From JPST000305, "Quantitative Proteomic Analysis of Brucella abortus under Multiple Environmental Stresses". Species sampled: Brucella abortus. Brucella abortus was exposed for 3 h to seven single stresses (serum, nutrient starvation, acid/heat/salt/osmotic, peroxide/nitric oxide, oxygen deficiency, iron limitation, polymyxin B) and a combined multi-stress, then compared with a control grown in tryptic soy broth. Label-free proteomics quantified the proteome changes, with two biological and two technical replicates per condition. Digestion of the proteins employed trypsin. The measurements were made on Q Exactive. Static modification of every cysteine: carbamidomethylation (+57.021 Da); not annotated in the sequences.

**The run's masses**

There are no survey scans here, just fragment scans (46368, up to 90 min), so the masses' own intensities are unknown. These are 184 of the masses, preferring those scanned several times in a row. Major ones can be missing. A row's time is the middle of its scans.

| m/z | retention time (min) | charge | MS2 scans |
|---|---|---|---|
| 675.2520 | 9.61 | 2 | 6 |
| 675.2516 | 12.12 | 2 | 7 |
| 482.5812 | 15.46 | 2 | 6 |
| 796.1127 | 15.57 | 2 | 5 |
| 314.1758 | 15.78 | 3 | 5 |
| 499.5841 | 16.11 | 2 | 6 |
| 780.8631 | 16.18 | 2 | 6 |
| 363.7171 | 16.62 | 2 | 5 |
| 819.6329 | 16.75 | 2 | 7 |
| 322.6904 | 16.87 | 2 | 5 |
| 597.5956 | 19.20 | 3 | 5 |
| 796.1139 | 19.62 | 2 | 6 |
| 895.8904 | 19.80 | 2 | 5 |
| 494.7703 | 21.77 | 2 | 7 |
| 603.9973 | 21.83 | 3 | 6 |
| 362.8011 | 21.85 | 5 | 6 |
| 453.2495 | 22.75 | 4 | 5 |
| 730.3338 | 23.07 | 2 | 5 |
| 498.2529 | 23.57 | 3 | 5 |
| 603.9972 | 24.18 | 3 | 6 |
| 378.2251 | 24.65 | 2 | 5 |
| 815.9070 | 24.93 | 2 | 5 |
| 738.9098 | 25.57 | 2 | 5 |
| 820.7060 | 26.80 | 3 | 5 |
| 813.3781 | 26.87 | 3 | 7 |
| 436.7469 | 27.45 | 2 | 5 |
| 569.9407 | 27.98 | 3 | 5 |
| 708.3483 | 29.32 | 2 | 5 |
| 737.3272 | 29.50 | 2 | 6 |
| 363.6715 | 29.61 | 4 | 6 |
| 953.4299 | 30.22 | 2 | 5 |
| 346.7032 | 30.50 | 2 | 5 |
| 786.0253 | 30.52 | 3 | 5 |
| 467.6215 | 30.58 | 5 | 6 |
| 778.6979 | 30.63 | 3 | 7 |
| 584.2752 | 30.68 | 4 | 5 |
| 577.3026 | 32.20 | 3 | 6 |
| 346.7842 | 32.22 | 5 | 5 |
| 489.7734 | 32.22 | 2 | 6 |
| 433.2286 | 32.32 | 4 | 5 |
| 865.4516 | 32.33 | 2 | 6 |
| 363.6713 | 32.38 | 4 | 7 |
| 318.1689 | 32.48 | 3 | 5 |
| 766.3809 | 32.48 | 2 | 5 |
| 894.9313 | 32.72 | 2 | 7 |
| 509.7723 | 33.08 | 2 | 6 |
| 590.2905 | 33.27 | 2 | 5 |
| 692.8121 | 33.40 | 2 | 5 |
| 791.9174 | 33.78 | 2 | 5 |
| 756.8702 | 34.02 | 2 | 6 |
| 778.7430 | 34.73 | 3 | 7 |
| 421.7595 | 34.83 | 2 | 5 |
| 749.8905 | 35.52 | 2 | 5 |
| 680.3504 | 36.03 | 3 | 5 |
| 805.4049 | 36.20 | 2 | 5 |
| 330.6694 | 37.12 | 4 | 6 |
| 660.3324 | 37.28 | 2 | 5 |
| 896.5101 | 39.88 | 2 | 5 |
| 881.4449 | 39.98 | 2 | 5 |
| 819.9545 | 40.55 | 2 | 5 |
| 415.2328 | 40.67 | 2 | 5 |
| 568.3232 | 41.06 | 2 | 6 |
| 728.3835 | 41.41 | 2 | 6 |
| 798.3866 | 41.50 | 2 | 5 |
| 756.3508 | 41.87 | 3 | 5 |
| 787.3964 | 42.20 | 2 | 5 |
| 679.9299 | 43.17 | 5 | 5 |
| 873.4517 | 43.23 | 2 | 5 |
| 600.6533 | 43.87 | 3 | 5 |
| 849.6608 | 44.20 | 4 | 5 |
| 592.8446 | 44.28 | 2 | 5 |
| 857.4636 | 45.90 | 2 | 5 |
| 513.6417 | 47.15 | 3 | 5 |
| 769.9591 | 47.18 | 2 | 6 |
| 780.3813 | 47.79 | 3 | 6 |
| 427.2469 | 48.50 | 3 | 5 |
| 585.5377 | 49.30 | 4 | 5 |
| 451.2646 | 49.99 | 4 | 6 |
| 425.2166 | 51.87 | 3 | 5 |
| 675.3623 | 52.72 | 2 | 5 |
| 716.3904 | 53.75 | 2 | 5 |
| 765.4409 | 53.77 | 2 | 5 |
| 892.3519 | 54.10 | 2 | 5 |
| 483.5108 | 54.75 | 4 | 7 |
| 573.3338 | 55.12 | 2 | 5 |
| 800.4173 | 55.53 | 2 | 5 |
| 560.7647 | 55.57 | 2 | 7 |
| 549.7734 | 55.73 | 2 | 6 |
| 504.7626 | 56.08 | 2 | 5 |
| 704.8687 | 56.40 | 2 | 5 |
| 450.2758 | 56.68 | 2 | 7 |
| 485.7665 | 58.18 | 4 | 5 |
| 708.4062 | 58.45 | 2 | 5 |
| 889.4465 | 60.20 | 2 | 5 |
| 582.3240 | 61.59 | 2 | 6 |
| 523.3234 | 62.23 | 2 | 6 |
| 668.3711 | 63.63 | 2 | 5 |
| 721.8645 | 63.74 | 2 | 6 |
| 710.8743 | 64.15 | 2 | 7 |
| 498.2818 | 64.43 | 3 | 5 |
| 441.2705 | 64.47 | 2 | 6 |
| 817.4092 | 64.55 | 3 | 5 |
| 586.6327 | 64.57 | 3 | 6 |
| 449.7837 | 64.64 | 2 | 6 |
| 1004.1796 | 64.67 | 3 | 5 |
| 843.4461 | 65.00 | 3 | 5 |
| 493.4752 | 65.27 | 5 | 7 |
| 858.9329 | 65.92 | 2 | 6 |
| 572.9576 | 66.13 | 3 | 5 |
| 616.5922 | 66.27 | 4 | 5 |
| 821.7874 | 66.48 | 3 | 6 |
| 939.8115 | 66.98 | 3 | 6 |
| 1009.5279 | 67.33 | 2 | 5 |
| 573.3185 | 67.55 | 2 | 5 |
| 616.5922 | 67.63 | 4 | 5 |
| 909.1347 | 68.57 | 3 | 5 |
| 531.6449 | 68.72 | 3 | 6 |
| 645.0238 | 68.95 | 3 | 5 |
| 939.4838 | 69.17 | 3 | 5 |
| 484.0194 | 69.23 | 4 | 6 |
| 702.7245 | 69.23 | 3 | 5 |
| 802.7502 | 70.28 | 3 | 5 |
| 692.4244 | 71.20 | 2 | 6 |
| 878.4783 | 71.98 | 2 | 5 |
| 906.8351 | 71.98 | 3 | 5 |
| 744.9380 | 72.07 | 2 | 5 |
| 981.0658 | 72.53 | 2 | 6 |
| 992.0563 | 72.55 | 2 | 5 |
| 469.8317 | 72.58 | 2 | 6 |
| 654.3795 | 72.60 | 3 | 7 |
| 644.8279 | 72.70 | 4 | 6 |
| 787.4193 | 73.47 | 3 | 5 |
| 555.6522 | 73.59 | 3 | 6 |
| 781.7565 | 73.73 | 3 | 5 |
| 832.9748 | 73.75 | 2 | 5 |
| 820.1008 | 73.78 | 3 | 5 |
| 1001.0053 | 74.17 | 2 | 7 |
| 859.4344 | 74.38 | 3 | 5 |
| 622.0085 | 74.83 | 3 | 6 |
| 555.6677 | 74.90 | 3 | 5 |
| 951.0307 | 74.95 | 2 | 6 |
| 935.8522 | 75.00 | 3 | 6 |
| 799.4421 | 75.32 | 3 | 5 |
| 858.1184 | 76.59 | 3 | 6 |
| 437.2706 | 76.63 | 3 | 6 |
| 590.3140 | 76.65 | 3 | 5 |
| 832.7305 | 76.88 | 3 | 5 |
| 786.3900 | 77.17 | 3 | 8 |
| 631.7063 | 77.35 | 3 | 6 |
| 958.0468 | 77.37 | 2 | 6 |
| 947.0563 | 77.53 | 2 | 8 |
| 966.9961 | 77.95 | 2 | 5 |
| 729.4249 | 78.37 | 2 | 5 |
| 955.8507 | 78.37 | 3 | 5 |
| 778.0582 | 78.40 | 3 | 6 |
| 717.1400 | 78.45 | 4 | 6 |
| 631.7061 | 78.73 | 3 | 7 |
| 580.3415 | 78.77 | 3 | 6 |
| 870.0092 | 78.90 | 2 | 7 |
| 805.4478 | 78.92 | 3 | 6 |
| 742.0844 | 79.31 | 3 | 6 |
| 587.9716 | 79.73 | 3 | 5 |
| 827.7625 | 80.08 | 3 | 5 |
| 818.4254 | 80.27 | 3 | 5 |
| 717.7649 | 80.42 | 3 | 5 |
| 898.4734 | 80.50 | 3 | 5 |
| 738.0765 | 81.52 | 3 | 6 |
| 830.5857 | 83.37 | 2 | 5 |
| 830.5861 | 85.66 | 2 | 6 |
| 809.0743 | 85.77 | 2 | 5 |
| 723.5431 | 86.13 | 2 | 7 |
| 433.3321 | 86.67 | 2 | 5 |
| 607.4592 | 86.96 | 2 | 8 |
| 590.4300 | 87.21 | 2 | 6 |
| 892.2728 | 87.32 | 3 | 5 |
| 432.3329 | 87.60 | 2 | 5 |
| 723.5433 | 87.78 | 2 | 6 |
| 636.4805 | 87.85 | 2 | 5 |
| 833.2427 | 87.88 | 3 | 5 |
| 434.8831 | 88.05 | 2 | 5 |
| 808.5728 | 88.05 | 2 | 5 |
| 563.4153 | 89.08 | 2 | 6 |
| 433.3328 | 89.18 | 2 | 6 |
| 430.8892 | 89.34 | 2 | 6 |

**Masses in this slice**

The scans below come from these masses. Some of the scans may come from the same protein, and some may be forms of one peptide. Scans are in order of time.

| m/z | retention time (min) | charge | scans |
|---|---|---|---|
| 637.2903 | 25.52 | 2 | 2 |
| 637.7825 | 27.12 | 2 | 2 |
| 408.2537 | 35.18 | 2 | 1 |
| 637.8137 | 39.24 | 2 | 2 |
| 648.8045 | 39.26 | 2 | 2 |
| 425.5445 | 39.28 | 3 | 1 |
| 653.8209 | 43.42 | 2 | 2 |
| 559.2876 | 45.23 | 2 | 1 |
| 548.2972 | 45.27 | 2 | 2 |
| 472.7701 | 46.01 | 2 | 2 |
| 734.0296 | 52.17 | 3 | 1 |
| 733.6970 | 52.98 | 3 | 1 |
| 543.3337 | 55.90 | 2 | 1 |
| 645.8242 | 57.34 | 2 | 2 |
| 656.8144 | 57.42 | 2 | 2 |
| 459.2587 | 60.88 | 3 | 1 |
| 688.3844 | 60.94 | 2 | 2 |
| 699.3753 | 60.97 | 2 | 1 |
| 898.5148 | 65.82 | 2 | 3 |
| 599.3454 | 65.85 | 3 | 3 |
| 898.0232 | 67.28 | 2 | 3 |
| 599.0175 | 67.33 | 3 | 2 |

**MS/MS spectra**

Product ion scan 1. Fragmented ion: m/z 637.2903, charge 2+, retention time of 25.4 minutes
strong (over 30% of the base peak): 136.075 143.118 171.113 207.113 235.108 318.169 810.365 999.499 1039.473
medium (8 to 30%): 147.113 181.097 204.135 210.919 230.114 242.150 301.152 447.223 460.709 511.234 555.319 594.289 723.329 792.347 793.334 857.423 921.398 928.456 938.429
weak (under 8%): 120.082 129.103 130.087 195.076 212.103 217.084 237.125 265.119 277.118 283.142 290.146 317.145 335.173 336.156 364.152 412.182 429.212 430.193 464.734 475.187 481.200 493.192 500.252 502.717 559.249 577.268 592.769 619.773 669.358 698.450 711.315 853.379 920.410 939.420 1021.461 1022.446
Peptide call: AYTQSEFENGK
P(correct): 99%
From: Small ribosomal subunit protein uS8 (rpsH, Q57CS2)
Assigned peaks: 207.113 [a(2)] | 136.075 [imm. Y] | 810.365 [y(7)] | 1039.473 [y(9)] | 235.108 [b(2)] | 594.289 [y(5)] | 921.398 [y(8)-NH3] | 230.114 [TQ internal] | 723.329 [y(6)] | 447.223 [y(4)] | 938.429 [y(8)] | 204.135 [y(2)] | 511.234 [y(9)-H2O²⁺] | 792.347 [y(7)-H2O] | 460.709 [y(8)-H2O²⁺] | 793.334 [y(7)-NH3] | 301.152 [y(3)-NH3] | 147.113 [y(1)] | 336.156 [b(3)] | 920.410 [y(8)-H2O] | 129.103 [y(1)-H2O] | 120.082 [imm. F] | 277.118 [EF internal] | 1021.461 [y(9)-H2O] | 592.769 [y(10)-H2O²⁺] | 577.268 [y(5)-NH3] | 430.193 [y(4)-NH3] | 1022.446 [y(9)-NH3] | 493.192 [SEFE internal] | 364.152 [SEF internal] | 237.125 [YT-CO internal] | 429.212 [y(4)-H2O] | 130.087 [y(1)-NH3] | 217.084 [SE internal] | 317.145 [TQS internal] | 212.103 [TQ-H2O internal] | 265.119 [YT internal]

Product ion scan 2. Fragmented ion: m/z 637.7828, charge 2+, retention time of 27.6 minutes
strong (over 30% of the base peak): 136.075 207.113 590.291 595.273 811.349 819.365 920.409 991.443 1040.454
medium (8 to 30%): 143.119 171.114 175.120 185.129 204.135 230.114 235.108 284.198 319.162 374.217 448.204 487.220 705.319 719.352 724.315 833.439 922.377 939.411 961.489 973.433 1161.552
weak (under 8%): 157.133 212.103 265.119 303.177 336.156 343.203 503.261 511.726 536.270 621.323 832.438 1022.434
Compared with scan 1, the neutral mass is about 0.98 Da heavier. Shared peaks include that scan's b(2), b(3) and y(2). Shifted by that mass: scan 1's y(4) to 448.204, y(5) to 595.273, y(6) to 724.315, y(7) to 811.349, y(8) to 939.411.
Peptide call: AYTQSEFEN[+0.9840]GK
P(correct): 99%
From: Small ribosomal subunit protein uS8 (rpsH, Q57CS2)
Assigned peaks: 207.113 [a(2)] | 136.075 [imm. Y] | 811.349 [y(7)] | 1040.454 [y(9)] | 595.273 [y(5)] | 204.135 [y(2)] | 235.108 [b(2)] | 319.162 [y(3)] | 230.114 [TQ internal] | 922.377 [y(8)-NH3] | 448.204 [y(4)] | 724.315 [y(6)] | 939.411 [y(8)] | 336.156 [b(3)] | 511.726 [y(9)-H2O²⁺] | 265.119 [YT internal] | 212.103 [TQ-H2O internal]

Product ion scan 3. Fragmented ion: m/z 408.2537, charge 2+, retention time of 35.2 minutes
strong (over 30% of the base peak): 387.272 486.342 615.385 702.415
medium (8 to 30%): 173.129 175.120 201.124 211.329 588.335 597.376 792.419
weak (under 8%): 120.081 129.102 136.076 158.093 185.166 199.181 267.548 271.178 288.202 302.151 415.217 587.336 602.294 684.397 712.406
Peptide call: LSEVVLR
P(correct): 99%
From: Transporter, TrkA family (BruAb2_0567, Q578F0)
Assigned peaks: 702.415 [y(6)] | 615.385 [y(5)] | 486.342 [y(4)] | 387.272 [y(3)] | 175.120 [y(1)] | 173.129 [a(2)] | 201.124 [b(2)] | 597.376 [y(5)-H2O] | 271.178 [y(2)-NH3] | 415.217 [SEVV internal] | 288.202 [y(2)] | 158.093 [y(1)-NH3]

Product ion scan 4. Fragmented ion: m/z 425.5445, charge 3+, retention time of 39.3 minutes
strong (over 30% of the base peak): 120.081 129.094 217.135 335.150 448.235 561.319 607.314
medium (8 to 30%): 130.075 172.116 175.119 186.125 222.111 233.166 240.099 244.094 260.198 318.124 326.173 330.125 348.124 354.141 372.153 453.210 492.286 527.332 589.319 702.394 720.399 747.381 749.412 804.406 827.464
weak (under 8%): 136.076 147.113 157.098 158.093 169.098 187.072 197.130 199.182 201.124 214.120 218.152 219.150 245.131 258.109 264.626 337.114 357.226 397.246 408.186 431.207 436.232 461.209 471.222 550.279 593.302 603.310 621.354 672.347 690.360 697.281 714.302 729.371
Peptide call: EQNVGGELLCR
P(correct): 99%
From: Small ribosomal subunit protein uS8 (rpsH, Q57CS2)
Assigned peaks: 448.235 [y(3)] | 335.150 [y(2)] | 561.319 [y(4)] | 175.119 [y(1)] | 354.141 [b(3)-H2O] | 240.099 [b(2)-H2O] | 318.124 [y(2)-NH3] | 747.381 [y(6)] | 372.153 [b(3)] | 804.406 [y(7)] | 186.125 [NV-CO internal] | 453.210 [b(4)-H2O] | 244.094 [GGE internal] | 187.072 [GE internal] | 471.222 [b(4)] | 672.347 [y(5)-H2O] | 157.098 [VG internal] | 214.120 [NV internal] | 714.302 [b(7)] | 258.109 [b(2)] | 431.207 [y(3)-NH3] | 690.360 [y(5)] | 158.093 [y(1)-NH3] | 729.371 [y(6)-H2O] | 697.281 [b(7)-NH3]

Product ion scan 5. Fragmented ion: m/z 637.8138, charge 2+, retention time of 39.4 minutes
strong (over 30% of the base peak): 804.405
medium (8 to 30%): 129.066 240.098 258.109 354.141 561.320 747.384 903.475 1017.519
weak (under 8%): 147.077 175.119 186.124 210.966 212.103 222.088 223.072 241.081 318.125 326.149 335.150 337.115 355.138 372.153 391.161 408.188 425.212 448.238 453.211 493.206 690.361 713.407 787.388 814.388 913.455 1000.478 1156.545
Same neutral mass as scan 4, at another charge and at about the same time. Shared peaks include scan 4's b(3), y(1), y(2), y(3), y(4), y(5), y(6) and y(7).
Peptide call: EQNVGGELLCR
P(correct): 99%
From: Small ribosomal subunit protein uS8 (rpsH, Q57CS2)
Assigned peaks: 804.405 [y(7)] | 354.141 [b(3)-H2O] | 1017.519 [y(9)] | 240.098 [b(2)-H2O] | 903.475 [y(8)] | 747.384 [y(6)] | 561.320 [y(4)] | 258.109 [b(2)] | 335.150 [y(2)] | 372.153 [b(3)] | 175.119 [y(1)] | 448.238 [y(3)] | 690.361 [y(5)] | 453.211 [b(4)-H2O] | 318.125 [y(2)-NH3] | 241.081 [b(2)-NH3]

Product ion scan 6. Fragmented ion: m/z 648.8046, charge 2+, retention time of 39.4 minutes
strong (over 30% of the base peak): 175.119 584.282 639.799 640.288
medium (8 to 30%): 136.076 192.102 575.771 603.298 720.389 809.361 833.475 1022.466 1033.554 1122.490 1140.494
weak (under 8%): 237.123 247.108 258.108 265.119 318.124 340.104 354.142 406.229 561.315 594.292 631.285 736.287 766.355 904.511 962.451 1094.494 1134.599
Relative to scan 5, this peptide measures about 21.98 Da heavier. Recurring here: scan 5's b(2), y(1) and y(4).
Peptide call: EQNVGGELLCR plus a sodium ion in place of a proton (+21.982 Da), site not determined
P(correct): 90%
From: Small ribosomal subunit protein uS8 (rpsH, Q57CS2)
Assigned peaks: 639.799 [p-H2O²⁺] | 640.288 [p-NH3²⁺] | 584.282 [y(10)²⁺] | 175.119 [y(1)] | 575.771 [y(10)-NH3²⁺] | 809.361 [y(7)-NH3] | 1122.490 [b(10)] | 1022.466 [y(9)-NH3] | 258.108 [b(2)] | 561.315 [y(4)] | 736.287 [b(7)] | 962.451 [b(9)] | 1094.494 [a(10)] | 318.124 [y(2)-NH3] | 354.142 [b(3)-H2O]

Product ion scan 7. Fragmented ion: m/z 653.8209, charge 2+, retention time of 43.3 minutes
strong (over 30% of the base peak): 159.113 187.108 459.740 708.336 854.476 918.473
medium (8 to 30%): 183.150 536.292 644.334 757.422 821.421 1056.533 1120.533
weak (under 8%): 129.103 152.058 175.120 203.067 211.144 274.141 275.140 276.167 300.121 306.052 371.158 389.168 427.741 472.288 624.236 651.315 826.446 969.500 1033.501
Peptide call: SVSDPLGDM[+15.9949]LTR
P(correct): 99%
From: Small ribosomal subunit protein uS8 (rpsH, Q57CS2)
Assigned peaks: 159.113 [a(2)] | 918.473 [y(8)] | 854.476 [y(8)-CH4SO] | 459.740 [y(8)²⁺] | 187.108 [b(2)] | 708.336 [y(6)] | 1120.533 [y(10)] | 1056.533 [y(10)-CH4SO] | 644.334 [y(6)-CH4SO] | 821.421 [y(7)] | 183.150 [PL-CO internal] | 536.292 [y(4)] | 757.422 [y(7)-CH4SO] | 1033.501 [y(9)] | 427.741 [y(8)-CH4SO²⁺] | 211.144 [PL internal] | 472.288 [y(4)-CH4SO] | 651.315 [y(5)] | 175.120 [y(1)] | 969.500 [y(9)-CH4SO] | 203.067 [SD internal] | 389.168 [b(4)] | 300.121 [SDP internal] | 274.141 [b(3)] | 371.158 [b(4)-H2O] | 276.167 [y(2)]

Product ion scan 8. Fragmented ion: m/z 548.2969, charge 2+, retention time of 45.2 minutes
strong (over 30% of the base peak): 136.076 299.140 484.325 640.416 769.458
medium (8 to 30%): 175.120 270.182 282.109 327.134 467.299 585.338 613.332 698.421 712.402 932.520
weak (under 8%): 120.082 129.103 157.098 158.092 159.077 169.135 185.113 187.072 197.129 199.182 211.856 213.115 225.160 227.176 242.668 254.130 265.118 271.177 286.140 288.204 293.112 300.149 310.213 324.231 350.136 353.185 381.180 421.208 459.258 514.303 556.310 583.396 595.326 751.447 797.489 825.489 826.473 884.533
Peptide call: YYEGVPVIR
P(correct): 99%
From: Small ribosomal subunit protein uS8 (rpsH, Q57CS2)
Assigned peaks: 136.076 [imm. Y] | 769.458 [y(7)] | 299.140 [a(2)] | 640.416 [y(6)] | 484.325 [y(4)] | 932.520 [y(8)] | 175.120 [y(1)] | 467.299 [y(4)-NH3] | 327.134 [b(2)] | 751.447 [y(7)-H2O] | 288.204 [y(2)] | 271.177 [y(2)-NH3] | 197.129 [VP internal] | 583.396 [y(5)] | 293.112 [YE internal] | 350.136 [YEG internal] | 265.118 [YE-CO internal] | 187.072 [EG internal] | 310.213 [PVI internal] | 158.092 [y(1)-NH3] | 242.668 [y(4)²⁺] | 159.077 [EG-CO internal] | 169.135 [VP-CO internal] | 286.140 [EGV internal]
Probably co-isolated: GVLLVGPPGTGK/2 at m/z 547.83, with 157.098 [b(2)] | 270.182 [b(3)] | 459.258 [y(5)] | 556.310 [y(6)] | 613.332 [y(7)] | 712.402 [y(8)] | 825.489 [y(9)]

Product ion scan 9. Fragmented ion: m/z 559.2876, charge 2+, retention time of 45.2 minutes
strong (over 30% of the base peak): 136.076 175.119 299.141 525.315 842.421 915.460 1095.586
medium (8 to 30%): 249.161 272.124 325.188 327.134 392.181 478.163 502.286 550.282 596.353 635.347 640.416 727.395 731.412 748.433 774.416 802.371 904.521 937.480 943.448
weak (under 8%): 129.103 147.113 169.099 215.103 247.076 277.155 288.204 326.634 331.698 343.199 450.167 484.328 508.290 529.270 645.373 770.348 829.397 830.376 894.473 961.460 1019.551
Compared with scan 8, the neutral mass is about 21.98 Da heavier. The peaks in common include scan 8's b(2), y(1), y(2), y(4) and y(6).
Peptide call: YYEGVPVIR with a sodium ion in place of a proton (+21.982 Da) (unlocalised)
P(correct): 90%
From: Small ribosomal subunit protein uS8 (rpsH, Q57CS2)
Assigned peaks: 136.076 [imm. Y] | 175.119 [y(1)] | 915.460 [a(8)] | 299.141 [a(2)] | 640.416 [y(6)] | 774.416 [y(7)-NH3] | 943.448 [b(8)] | 802.371 [a(7)] | 937.480 [y(8)-NH3] | 478.163 [b(3)] | 550.282 [p-H2O²⁺] | 327.134 [b(2)] | 288.204 [y(2)] | 830.376 [b(7)] | 484.328 [y(4)] | 450.167 [a(3)]

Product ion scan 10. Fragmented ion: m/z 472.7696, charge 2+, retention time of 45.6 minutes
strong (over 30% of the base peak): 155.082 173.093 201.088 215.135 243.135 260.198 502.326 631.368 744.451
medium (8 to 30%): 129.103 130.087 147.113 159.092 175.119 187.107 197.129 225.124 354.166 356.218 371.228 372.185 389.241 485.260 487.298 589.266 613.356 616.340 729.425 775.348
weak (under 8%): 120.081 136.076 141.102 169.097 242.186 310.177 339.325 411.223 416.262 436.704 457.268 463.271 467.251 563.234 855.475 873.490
Peptide call: AEIEIELK
P(correct): 99%
From: Small ribosomal subunit protein uS8 (rpsH, Q57CS2)
Assigned peaks: 173.093 [a(2)] | 744.451 [y(6)] | 201.088 [b(2)] | 243.135 [EI internal] | 631.368 [y(5)] | 260.198 [y(2)] | 502.326 [y(4)] | 147.113 [y(1)] | 485.260 [EIEI internal] | 129.103 [y(1)-H2O] | 371.228 [y(3)-H2O] | 356.218 [IEI internal] | 613.356 [y(5)-H2O] | 225.124 [EI-H2O internal] | 389.241 [y(3)] | 130.087 [y(1)-NH3] | 242.186 [y(2)-H2O] | 873.490 [y(7)]

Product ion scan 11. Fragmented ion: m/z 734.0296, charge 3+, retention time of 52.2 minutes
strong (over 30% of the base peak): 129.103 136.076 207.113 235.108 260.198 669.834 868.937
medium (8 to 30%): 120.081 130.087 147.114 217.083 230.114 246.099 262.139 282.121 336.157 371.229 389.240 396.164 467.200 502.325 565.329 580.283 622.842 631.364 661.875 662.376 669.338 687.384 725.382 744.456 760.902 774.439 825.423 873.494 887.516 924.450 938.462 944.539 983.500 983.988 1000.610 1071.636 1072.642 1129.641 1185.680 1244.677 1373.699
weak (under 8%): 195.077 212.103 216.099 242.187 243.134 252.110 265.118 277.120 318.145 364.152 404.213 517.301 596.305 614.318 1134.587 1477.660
Against scan 2, the neutral mass is about 925.52 Da heavier. Recurring here: that scan's b(2) and b(3). Moved by the same mass: scan 2's y(2) to 1129.641 (y(10) here), y(3) to 1244.677 (y(11) here).
Peptide call: AYTQSEFEN[+0.9840]GKAEIEIELK
P(correct): 99%
From: Small ribosomal subunit protein uS8 (rpsH, Q57CS2)
Assigned peaks: 136.076 [imm. Y] | 207.113 [a(2)] | 868.937 [y(15)²⁺] | 235.108 [b(2)] | 260.198 [y(2)] | 129.103 [y(1)-H2O] | 944.539 [y(8)] | 1244.677 [y(11)] | 230.114 [TQ internal] | 147.114 [y(1)] | 1129.641 [y(10)] | 565.329 [y(10)²⁺] | 130.087 [y(1)-NH3] | 622.842 [y(11)²⁺] | 983.500 [y(17)²⁺] | 120.081 [imm. F] | 760.902 [y(13)²⁺] | 631.364 [y(5)] | 217.083 [SE internal] | 371.229 [y(3)-H2O] | 873.494 [y(7)] | 744.456 [y(6)] | 924.450 [y(16)-NH3²⁺] | 825.423 [y(14)²⁺] | 502.325 [y(4)] | 336.157 [b(3)] | 389.240 [y(3)] | 277.120 [EF internal] | 216.099 [QS internal] | 212.103 [TQ-H2O internal] | 242.187 [y(2)-H2O] | 243.134 [EI internal] | 265.118 [YT internal] | 364.152 [SEF internal] | 318.145 [b(3)-H2O]

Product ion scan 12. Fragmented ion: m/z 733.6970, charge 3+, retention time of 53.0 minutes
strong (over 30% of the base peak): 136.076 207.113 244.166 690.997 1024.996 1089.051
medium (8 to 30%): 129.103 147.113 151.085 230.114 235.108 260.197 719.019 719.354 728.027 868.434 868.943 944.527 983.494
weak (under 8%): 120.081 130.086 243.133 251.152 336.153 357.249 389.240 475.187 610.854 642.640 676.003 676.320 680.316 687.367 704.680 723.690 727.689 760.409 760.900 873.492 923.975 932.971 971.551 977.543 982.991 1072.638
Relative to scan 11, this peptide measures about 1.00 Da lighter. Shared peaks include scan 11's b(2), b(3), y(1), y(2), y(3), y(7) and y(8). Moved by the same mass, divided by the ion's charge: that scan's y(13)²⁺ to 760.409, y(15)²⁺ to 868.434, y(17)²⁺ to 982.991.
Peptide call: AYTQSEFENGKAEIEIELK
P(correct): 90%
From: Small ribosomal subunit protein uS8 (rpsH, Q57CS2)
Assigned peaks: 136.076 [imm. Y] | 207.113 [a(2)] | 868.943 [y(15)²⁺+i] | 235.108 [b(2)] | 260.197 [y(2)] | 944.527 [y(8)] | 129.103 [y(1)-H2O] | 147.113 [y(1)] | 868.434 [y(15)²⁺] | 728.027 [p-NH3³⁺] | 982.991 [y(17)²⁺] | 727.689 [p-H2O³⁺] | 760.409 [y(13)²⁺] | 130.086 [y(1)-NH3] | 120.081 [imm. F] | 389.240 [y(3)] | 923.975 [y(16)-NH3²⁺] | 1072.638 [y(9)] | 873.492 [y(7)] | 336.153 [b(3)]

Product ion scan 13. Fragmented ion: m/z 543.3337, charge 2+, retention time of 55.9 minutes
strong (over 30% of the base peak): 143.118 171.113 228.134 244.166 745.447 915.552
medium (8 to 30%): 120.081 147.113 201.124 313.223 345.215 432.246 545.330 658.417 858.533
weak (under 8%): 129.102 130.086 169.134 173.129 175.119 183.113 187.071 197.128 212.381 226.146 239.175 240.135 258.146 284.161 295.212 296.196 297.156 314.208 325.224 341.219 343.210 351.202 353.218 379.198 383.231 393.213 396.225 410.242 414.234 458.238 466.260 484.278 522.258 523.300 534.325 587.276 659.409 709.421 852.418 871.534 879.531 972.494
Peptide call: GLGISILSTPK
P(correct): 99%
From: Small ribosomal subunit protein uS8 (rpsH, Q57CS2)
Assigned peaks: 143.118 [a(2)] | 745.447 [y(7)] | 915.552 [y(9)] | 244.166 [y(2)] | 171.113 [b(2)] | 228.134 [b(3)] | 545.330 [y(5)] | 313.223 [a(4)] | 432.246 [y(4)] | 658.417 [y(6)] | 201.124 [IS internal] | 345.215 [y(3)] | 147.113 [y(1)] | 858.533 [y(8)] | 314.208 [ISI internal] | 173.129 [IS-CO internal] | 129.102 [y(1)-H2O] | 258.146 [GIS internal] | 534.325 [p-H2O²⁺] | 130.086 [y(1)-NH3] | 414.234 [y(4)-H2O] | 341.219 [b(4)] | 240.135 [GIS-H2O internal] | 296.196 [ISI-H2O internal] | 183.113 [IS-H2O internal] | 410.242 [b(5)-H2O]

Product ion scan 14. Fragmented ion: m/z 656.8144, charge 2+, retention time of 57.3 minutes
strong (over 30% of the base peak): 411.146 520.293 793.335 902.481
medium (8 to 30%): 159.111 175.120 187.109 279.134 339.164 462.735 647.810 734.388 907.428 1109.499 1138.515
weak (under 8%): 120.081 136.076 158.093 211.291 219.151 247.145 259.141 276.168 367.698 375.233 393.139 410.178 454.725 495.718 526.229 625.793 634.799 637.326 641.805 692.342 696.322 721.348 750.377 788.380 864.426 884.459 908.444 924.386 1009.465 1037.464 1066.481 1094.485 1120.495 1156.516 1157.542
Compared with scan 7, this peptide measures about 5.99 Da heavier. Shared peaks include scan 7's b(2), y(1) and y(2).
Peptide call: SVSDPLGDMLTR with a sodium ion in place of a proton (+21.982 Da); the site is not settled
P(correct): 90%
From: Small ribosomal subunit protein uS8 (rpsH, Q57CS2)
Assigned peaks: 411.146 [b(4)] | 902.481 [y(8)] | 520.293 [y(4)] | 793.335 [b(8)] | 175.120 [y(1)] | 647.810 [p-H2O²⁺] | 1109.499 [y(10)-NH3] | 187.109 [b(2)] | 1138.515 [b(11)] | 1120.495 [b(11)-H2O] | 1037.464 [b(10)] | 393.139 [b(4)-H2O] | 259.141 [y(2)-NH3] | 924.386 [b(9)] | 1009.465 [a(10)] | 276.168 [y(2)] | 692.342 [y(6)] | 158.093 [y(1)-NH3]

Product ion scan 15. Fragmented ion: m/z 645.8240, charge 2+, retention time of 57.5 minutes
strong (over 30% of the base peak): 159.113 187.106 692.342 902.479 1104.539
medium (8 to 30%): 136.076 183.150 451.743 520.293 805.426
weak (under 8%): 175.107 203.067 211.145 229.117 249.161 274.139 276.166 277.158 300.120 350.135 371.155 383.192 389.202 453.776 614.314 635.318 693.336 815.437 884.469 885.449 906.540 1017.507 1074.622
Against scan 7, this peptide measures about 15.99 Da lighter. Shared peaks include that scan's b(2), b(3) and y(2). Shifted by that mass: that scan's y(4) to 520.293, y(5) to 635.318, y(6) to 692.342, y(7) to 805.426, y(8) to 902.479.
Peptide call: SVSDPLGDMLTR
P(correct): 99%
From: Small ribosomal subunit protein uS8 (rpsH, Q57CS2)
Assigned peaks: 902.479 [y(8)] | 159.113 [a(2)] | 1104.539 [y(10)] | 187.106 [b(2)] | 692.342 [y(6)] | 451.743 [y(8)²⁺] | 520.293 [y(4)] | 805.426 [y(7)] | 183.150 [PL-CO internal] | 1017.507 [y(9)] | 211.145 [PL internal] | 635.318 [y(5)] | 371.155 [b(4)-H2O] | 885.449 [y(8)-NH3] | 276.166 [y(2)] | 383.192 [DPLG internal] | 203.067 [SD internal] | 274.139 [b(3)] | 300.120 [SDP internal] | 884.469 [y(8)-H2O]

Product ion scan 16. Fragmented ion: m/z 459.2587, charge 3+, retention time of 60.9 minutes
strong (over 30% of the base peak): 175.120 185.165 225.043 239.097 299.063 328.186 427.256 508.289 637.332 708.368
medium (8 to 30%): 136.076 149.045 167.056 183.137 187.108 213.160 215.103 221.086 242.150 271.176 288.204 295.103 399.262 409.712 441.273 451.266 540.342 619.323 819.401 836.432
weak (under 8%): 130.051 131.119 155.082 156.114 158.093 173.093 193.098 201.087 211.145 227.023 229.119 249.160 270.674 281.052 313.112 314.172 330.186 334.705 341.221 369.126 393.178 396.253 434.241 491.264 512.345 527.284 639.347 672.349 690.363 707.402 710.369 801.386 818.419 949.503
Peptide call: VLDVLQAEGYIR
P(correct): 99%
From: Small ribosomal subunit protein uS8 (rpsH, Q57CS2)
Assigned peaks: 508.289 [y(4)] | 328.186 [b(3)] | 708.368 [y(6)] | 637.332 [y(5)] | 185.165 [a(2)] | 175.120 [y(1)] | 427.256 [b(4)] | 213.160 [b(2)] | 187.108 [DV-CO internal] | 399.262 [a(4)] | 819.401 [y(7)-NH3] | 836.432 [y(7)] | 215.103 [DV internal] | 288.204 [y(2)] | 441.273 [LDVL internal] | 451.266 [y(3)] | 136.076 [imm. Y] | 242.150 [LQ internal] | 540.342 [b(5)] | 271.176 [y(2)-NH3] | 619.323 [y(5)-H2O] | 409.712 [y(7)-H2O²⁺] | 229.119 [LD internal] | 949.503 [y(8)] | 201.087 [AE internal] | 512.345 [a(5)] | 690.363 [y(6)-H2O] | 173.093 [AE-CO internal] | 158.093 [y(1)-NH3] | 491.264 [y(4)-NH3] | 341.221 [VLQ internal] | 434.241 [y(3)-NH3] | 818.419 [y(7)-H2O]

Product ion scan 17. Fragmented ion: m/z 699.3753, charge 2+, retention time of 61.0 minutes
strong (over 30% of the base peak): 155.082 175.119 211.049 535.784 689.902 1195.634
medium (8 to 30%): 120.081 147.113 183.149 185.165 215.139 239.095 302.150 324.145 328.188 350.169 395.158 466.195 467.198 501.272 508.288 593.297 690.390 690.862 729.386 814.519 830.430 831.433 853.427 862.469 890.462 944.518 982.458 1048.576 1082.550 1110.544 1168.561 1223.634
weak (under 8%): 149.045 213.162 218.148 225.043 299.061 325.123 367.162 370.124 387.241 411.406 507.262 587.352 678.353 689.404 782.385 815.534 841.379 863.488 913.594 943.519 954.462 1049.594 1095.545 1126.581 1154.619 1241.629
Compared with scan 16, the neutral mass is about 21.98 Da heavier. The peaks in common include that scan's b(2), y(1) and y(4). Shifted by that mass: that scan's b(3) to 350.169.
Peptide call: VLDVLQAEGYIR with a sodium ion in place of a proton (+21.982 Da) (unlocalised)
P(correct): 90%
From: Small ribosomal subunit protein uS8 (rpsH, Q57CS2)
Assigned peaks: 175.119 [y(1)] | 1195.634 [a(11)] | 690.390 [b(6)] | 1223.634 [b(11)] | 1110.544 [b(10)] | 508.288 [y(4)] | 185.165 [a(2)] | 593.297 [y(10)²⁺] | 890.462 [b(8)] | 690.862 [p-NH3²⁺] | 1168.561 [y(10)-NH3] | 1048.576 [y(9)] | 862.469 [a(8)] | 350.169 [b(3)] | 1082.550 [a(10)] | 213.162 [b(2)]

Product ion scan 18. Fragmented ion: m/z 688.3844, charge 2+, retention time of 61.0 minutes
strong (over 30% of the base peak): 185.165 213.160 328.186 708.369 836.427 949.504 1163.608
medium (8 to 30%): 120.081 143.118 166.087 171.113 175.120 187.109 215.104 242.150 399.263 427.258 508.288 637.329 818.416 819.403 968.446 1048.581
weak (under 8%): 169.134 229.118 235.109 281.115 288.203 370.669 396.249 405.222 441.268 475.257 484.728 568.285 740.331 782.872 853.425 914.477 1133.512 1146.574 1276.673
The same neutral mass as scan 16, in a different charge state and at about the same time. Shared peaks include scan 16's b(4), y(1), y(2), y(4), y(5), y(6), y(7) and y(8).
Peptide call: VLDVLQAEGYIR
P(correct): 99%
From: Small ribosomal subunit protein uS8 (rpsH, Q57CS2)
Assigned peaks: 328.186 [b(3)] | 949.504 [y(8)] | 836.427 [y(7)] | 1163.608 [y(10)] | 185.165 [a(2)] | 708.369 [y(6)] | 213.160 [b(2)] | 508.288 [y(4)] | 1048.581 [y(9)] | 819.403 [y(7)-NH3] | 637.329 [y(5)] | 399.263 [a(4)] | 427.258 [b(4)] | 818.416 [y(7)-H2O] | 187.109 [DV-CO internal] | 175.120 [y(1)] | 215.104 [DV internal] | 242.150 [LQ internal] | 441.268 [LDVL internal] | 1276.673 [y(11)] | 288.203 [y(2)] | 229.118 [LD internal] | 475.257 [y(8)²⁺] | 1146.574 [y(10)-NH3]

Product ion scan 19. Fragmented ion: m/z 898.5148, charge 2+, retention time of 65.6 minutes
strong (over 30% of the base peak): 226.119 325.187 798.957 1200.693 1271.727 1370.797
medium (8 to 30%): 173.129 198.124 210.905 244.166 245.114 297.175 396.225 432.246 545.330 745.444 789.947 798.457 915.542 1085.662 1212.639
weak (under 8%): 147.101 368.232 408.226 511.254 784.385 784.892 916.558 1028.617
Against scan 13, the neutral mass is about 710.36 Da heavier. Recurring here: scan 13's y(2), y(4), y(5), y(7) and y(9).
Peptide call: SIPQVAN[+0.9840]GLGISILSTPK
P(correct): 99%
From: Small ribosomal subunit protein uS8 (rpsH, Q57CS2)
Assigned peaks: 226.119 [PQ internal] | 325.187 [PQV internal] | 1271.727 [y(13)] | 1200.693 [y(12)] | 798.957 [y(16)²⁺+i] | 1370.797 [y(14)] | 396.225 [PQVA internal] | 1085.662 [y(11)] | 798.457 [y(16)²⁺] | 915.542 [y(9)] | 244.166 [y(2)] | 745.444 [y(7)] | 198.124 [PQ-CO internal] | 789.947 [y(16)-NH3²⁺] | 545.330 [y(5)] | 432.246 [y(4)] | 173.129 [a(2)] | 511.254 [PQVAN[+0.9840] internal] | 408.226 [b(4)-H2O]

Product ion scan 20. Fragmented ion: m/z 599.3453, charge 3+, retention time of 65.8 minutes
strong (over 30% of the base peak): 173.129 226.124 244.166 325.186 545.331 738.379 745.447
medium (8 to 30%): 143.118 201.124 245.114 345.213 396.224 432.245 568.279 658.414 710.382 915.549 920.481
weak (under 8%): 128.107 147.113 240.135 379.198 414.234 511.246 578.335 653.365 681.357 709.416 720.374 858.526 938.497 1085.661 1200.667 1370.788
Same neutral mass as scan 19, in a different charge state and at about the same time. Recurring here: scan 19's y(2), y(4), y(5), y(7), y(9), y(11) and y(14).
Peptide call: SIPQVAN[+0.9840]GLGISILSTPK
P(correct): 95%
From: Small ribosomal subunit protein uS8 (rpsH, Q57CS2)
Assigned peaks: 745.447 [y(7)] | 173.129 [a(2)] | 244.166 [y(2)] | 545.331 [y(5)] | 325.186 [PQV internal] | 915.549 [y(9)] | 201.124 [b(2)] | 658.414 [y(6)] | 396.224 [PQVA internal] | 432.245 [y(4)] | 345.213 [y(3)] | 920.481 [b(10)-H2O] | 938.497 [b(10)] | 414.234 [y(4)-H2O] | 1085.661 [y(11)] | 1370.788 [y(14)] | 147.113 [y(1)] | 578.335 [b(6)-H2O] | 858.526 [y(8)]

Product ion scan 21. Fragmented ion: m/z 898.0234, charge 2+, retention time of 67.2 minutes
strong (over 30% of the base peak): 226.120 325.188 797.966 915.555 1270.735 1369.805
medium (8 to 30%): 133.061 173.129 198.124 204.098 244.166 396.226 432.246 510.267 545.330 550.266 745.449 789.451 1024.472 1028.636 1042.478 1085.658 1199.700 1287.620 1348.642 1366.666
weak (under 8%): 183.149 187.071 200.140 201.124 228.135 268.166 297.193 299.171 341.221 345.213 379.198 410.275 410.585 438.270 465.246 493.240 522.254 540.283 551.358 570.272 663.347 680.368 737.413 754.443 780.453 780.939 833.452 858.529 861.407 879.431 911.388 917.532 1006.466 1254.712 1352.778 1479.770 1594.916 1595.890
Relative to scan 20, this peptide measures about 0.98 Da lighter. Shared peaks include scan 20's y(2), y(3), y(4), y(5), y(7), y(8), y(9) and y(11). Shifted by that mass: scan 20's y(14) to 1369.805.
Peptide call: SIPQVANGLGISILSTPK
P(correct): 99%
From: Small ribosomal subunit protein uS8 (rpsH, Q57CS2)
Assigned peaks: 226.120 [PQ internal] | 325.188 [PQV internal] | 797.966 [y(16)²⁺] | 1270.735 [y(13)] | 915.555 [y(9)] | 1369.805 [y(14)] | 244.166 [y(2)] | 1199.700 [y(12)] | 1085.658 [y(11)] | 396.226 [PQVA internal] | 745.449 [y(7)] | 789.451 [y(16)-NH3²⁺] | 173.129 [a(2)] | 198.124 [PQ-CO internal] | 1028.636 [y(10)] | 432.246 [y(4)] | 545.330 [y(5)] | 510.267 [PQVAN internal] | 345.213 [y(3)] | 228.135 [QV internal] | 858.529 [y(8)] | 1594.916 [y(16)] | 438.270 [IPQV internal] | 200.140 [QV-CO internal] | 201.124 [b(2)] | 341.221 [GLGI internal] | 299.171 [QVA internal] | 1352.778 [y(14)-NH3]

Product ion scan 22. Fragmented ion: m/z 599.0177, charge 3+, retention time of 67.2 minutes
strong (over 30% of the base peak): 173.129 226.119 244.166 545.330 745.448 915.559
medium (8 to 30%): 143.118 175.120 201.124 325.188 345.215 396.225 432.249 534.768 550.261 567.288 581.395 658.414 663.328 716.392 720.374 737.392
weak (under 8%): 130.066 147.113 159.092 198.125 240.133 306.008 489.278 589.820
The same neutral mass as scan 21, at another charge and at about the same time. Shared peaks include that scan's b(2), y(2), y(3), y(4), y(5), y(7) and y(9).
Peptide call: SIPQVANGLGISILSTPK
P(correct): 99%
From: Small ribosomal subunit protein uS8 (rpsH, Q57CS2)
Assigned peaks: 173.129 [a(2)] | 745.448 [y(7)] | 244.166 [y(2)] | 545.330 [y(5)] | 915.559 [y(9)] | 226.119 [PQ internal] | 201.124 [b(2)] | 658.414 [y(6)] | 325.188 [PQV internal] | 567.288 [PQVANG internal] | 345.215 [y(3)] | 432.249 [y(4)] | 396.225 [PQVA internal] | 147.113 [y(1)] | 198.125 [PQ-CO internal]

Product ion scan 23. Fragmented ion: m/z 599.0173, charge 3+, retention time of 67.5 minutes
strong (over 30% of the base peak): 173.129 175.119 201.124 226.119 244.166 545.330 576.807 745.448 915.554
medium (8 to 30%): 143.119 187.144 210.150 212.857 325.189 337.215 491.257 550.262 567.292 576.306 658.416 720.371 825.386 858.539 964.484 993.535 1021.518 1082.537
Same precursor as scan 22 and at about the same time. Recurring here: scan 22's b(2), y(2), y(5), y(6), y(7) and y(9).
Peptide call: SIPQVANGLGISILSTPK
P(correct): 90%
From: Small ribosomal subunit protein uS8 (rpsH, Q57CS2)
Assigned peaks: 745.448 [y(7)] | 173.129 [a(2)] | 244.166 [y(2)] | 915.554 [y(9)] | 545.330 [y(5)] | 201.124 [b(2)] | 226.119 [PQ internal] | 325.189 [PQV internal] | 567.292 [PQVANG internal] | 858.539 [y(8)] | 658.416 [y(6)]

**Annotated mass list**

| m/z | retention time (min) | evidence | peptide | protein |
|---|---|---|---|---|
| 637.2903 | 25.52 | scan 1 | AYTQSEFENGK | rpsH |
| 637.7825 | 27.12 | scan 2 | AYTQSEFEN[+0.9840]GK | rpsH |
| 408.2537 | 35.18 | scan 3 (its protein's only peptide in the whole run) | LSEVVLR | Transporter, TrkA family (Q578F0) (rests on one peptide) |
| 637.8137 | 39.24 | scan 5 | EQNVGGELLCR | rpsH |
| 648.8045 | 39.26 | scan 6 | EQNVGGELLCR with a sodium ion in place of a proton (+21.982 Da) (unlocalised) | rpsH |
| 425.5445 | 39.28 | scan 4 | EQNVGGELLCR | rpsH |
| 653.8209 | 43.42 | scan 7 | SVSDPLGDM[+15.9949]LTR | rpsH |
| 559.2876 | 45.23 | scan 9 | YYEGVPVIR and a sodium ion in place of a proton (+21.982 Da), position not fixed by the fragments | rpsH |
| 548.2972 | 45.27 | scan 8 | YYEGVPVIR | rpsH |
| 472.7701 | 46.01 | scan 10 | AEIEIELK | rpsH |
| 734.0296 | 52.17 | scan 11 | AYTQSEFEN[+0.9840]GKAEIEIELK | rpsH |
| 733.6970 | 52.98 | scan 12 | AYTQSEFENGKAEIEIELK | rpsH |
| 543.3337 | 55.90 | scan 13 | GLGISILSTPK | rpsH |
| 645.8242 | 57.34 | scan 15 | SVSDPLGDMLTR | rpsH |
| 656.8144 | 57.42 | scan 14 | SVSDPLGDMLTR with a sodium ion in place of a proton (+21.982 Da); the site is not settled | rpsH |
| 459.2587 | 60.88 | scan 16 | VLDVLQAEGYIR | rpsH |
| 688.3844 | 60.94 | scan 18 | VLDVLQAEGYIR | rpsH |
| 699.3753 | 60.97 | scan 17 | VLDVLQAEGYIR with a sodium ion in place of a proton (+21.982 Da) (unlocalised) | rpsH |
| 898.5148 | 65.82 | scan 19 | SIPQVAN[+0.9840]GLGISILSTPK | rpsH |
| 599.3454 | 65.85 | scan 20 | SIPQVAN[+0.9840]GLGISILSTPK | rpsH |
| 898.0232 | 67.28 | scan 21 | SIPQVANGLGISILSTPK | rpsH |
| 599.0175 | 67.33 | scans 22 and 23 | SIPQVANGLGISILSTPK | rpsH |

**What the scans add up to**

- Scans 1, 2, 4, 5, 6, 7, 8, 9, 10, 11, 12, 13, 14, 15, 16, 17, 18, 19, 20, 21, 22 and 23: 9 peptides of Small ribosomal subunit protein uS8 (rpsH, Q57CS2). These scans cover residues 2-13, 36-75, 93-110 and 120-130 of its 132 residues.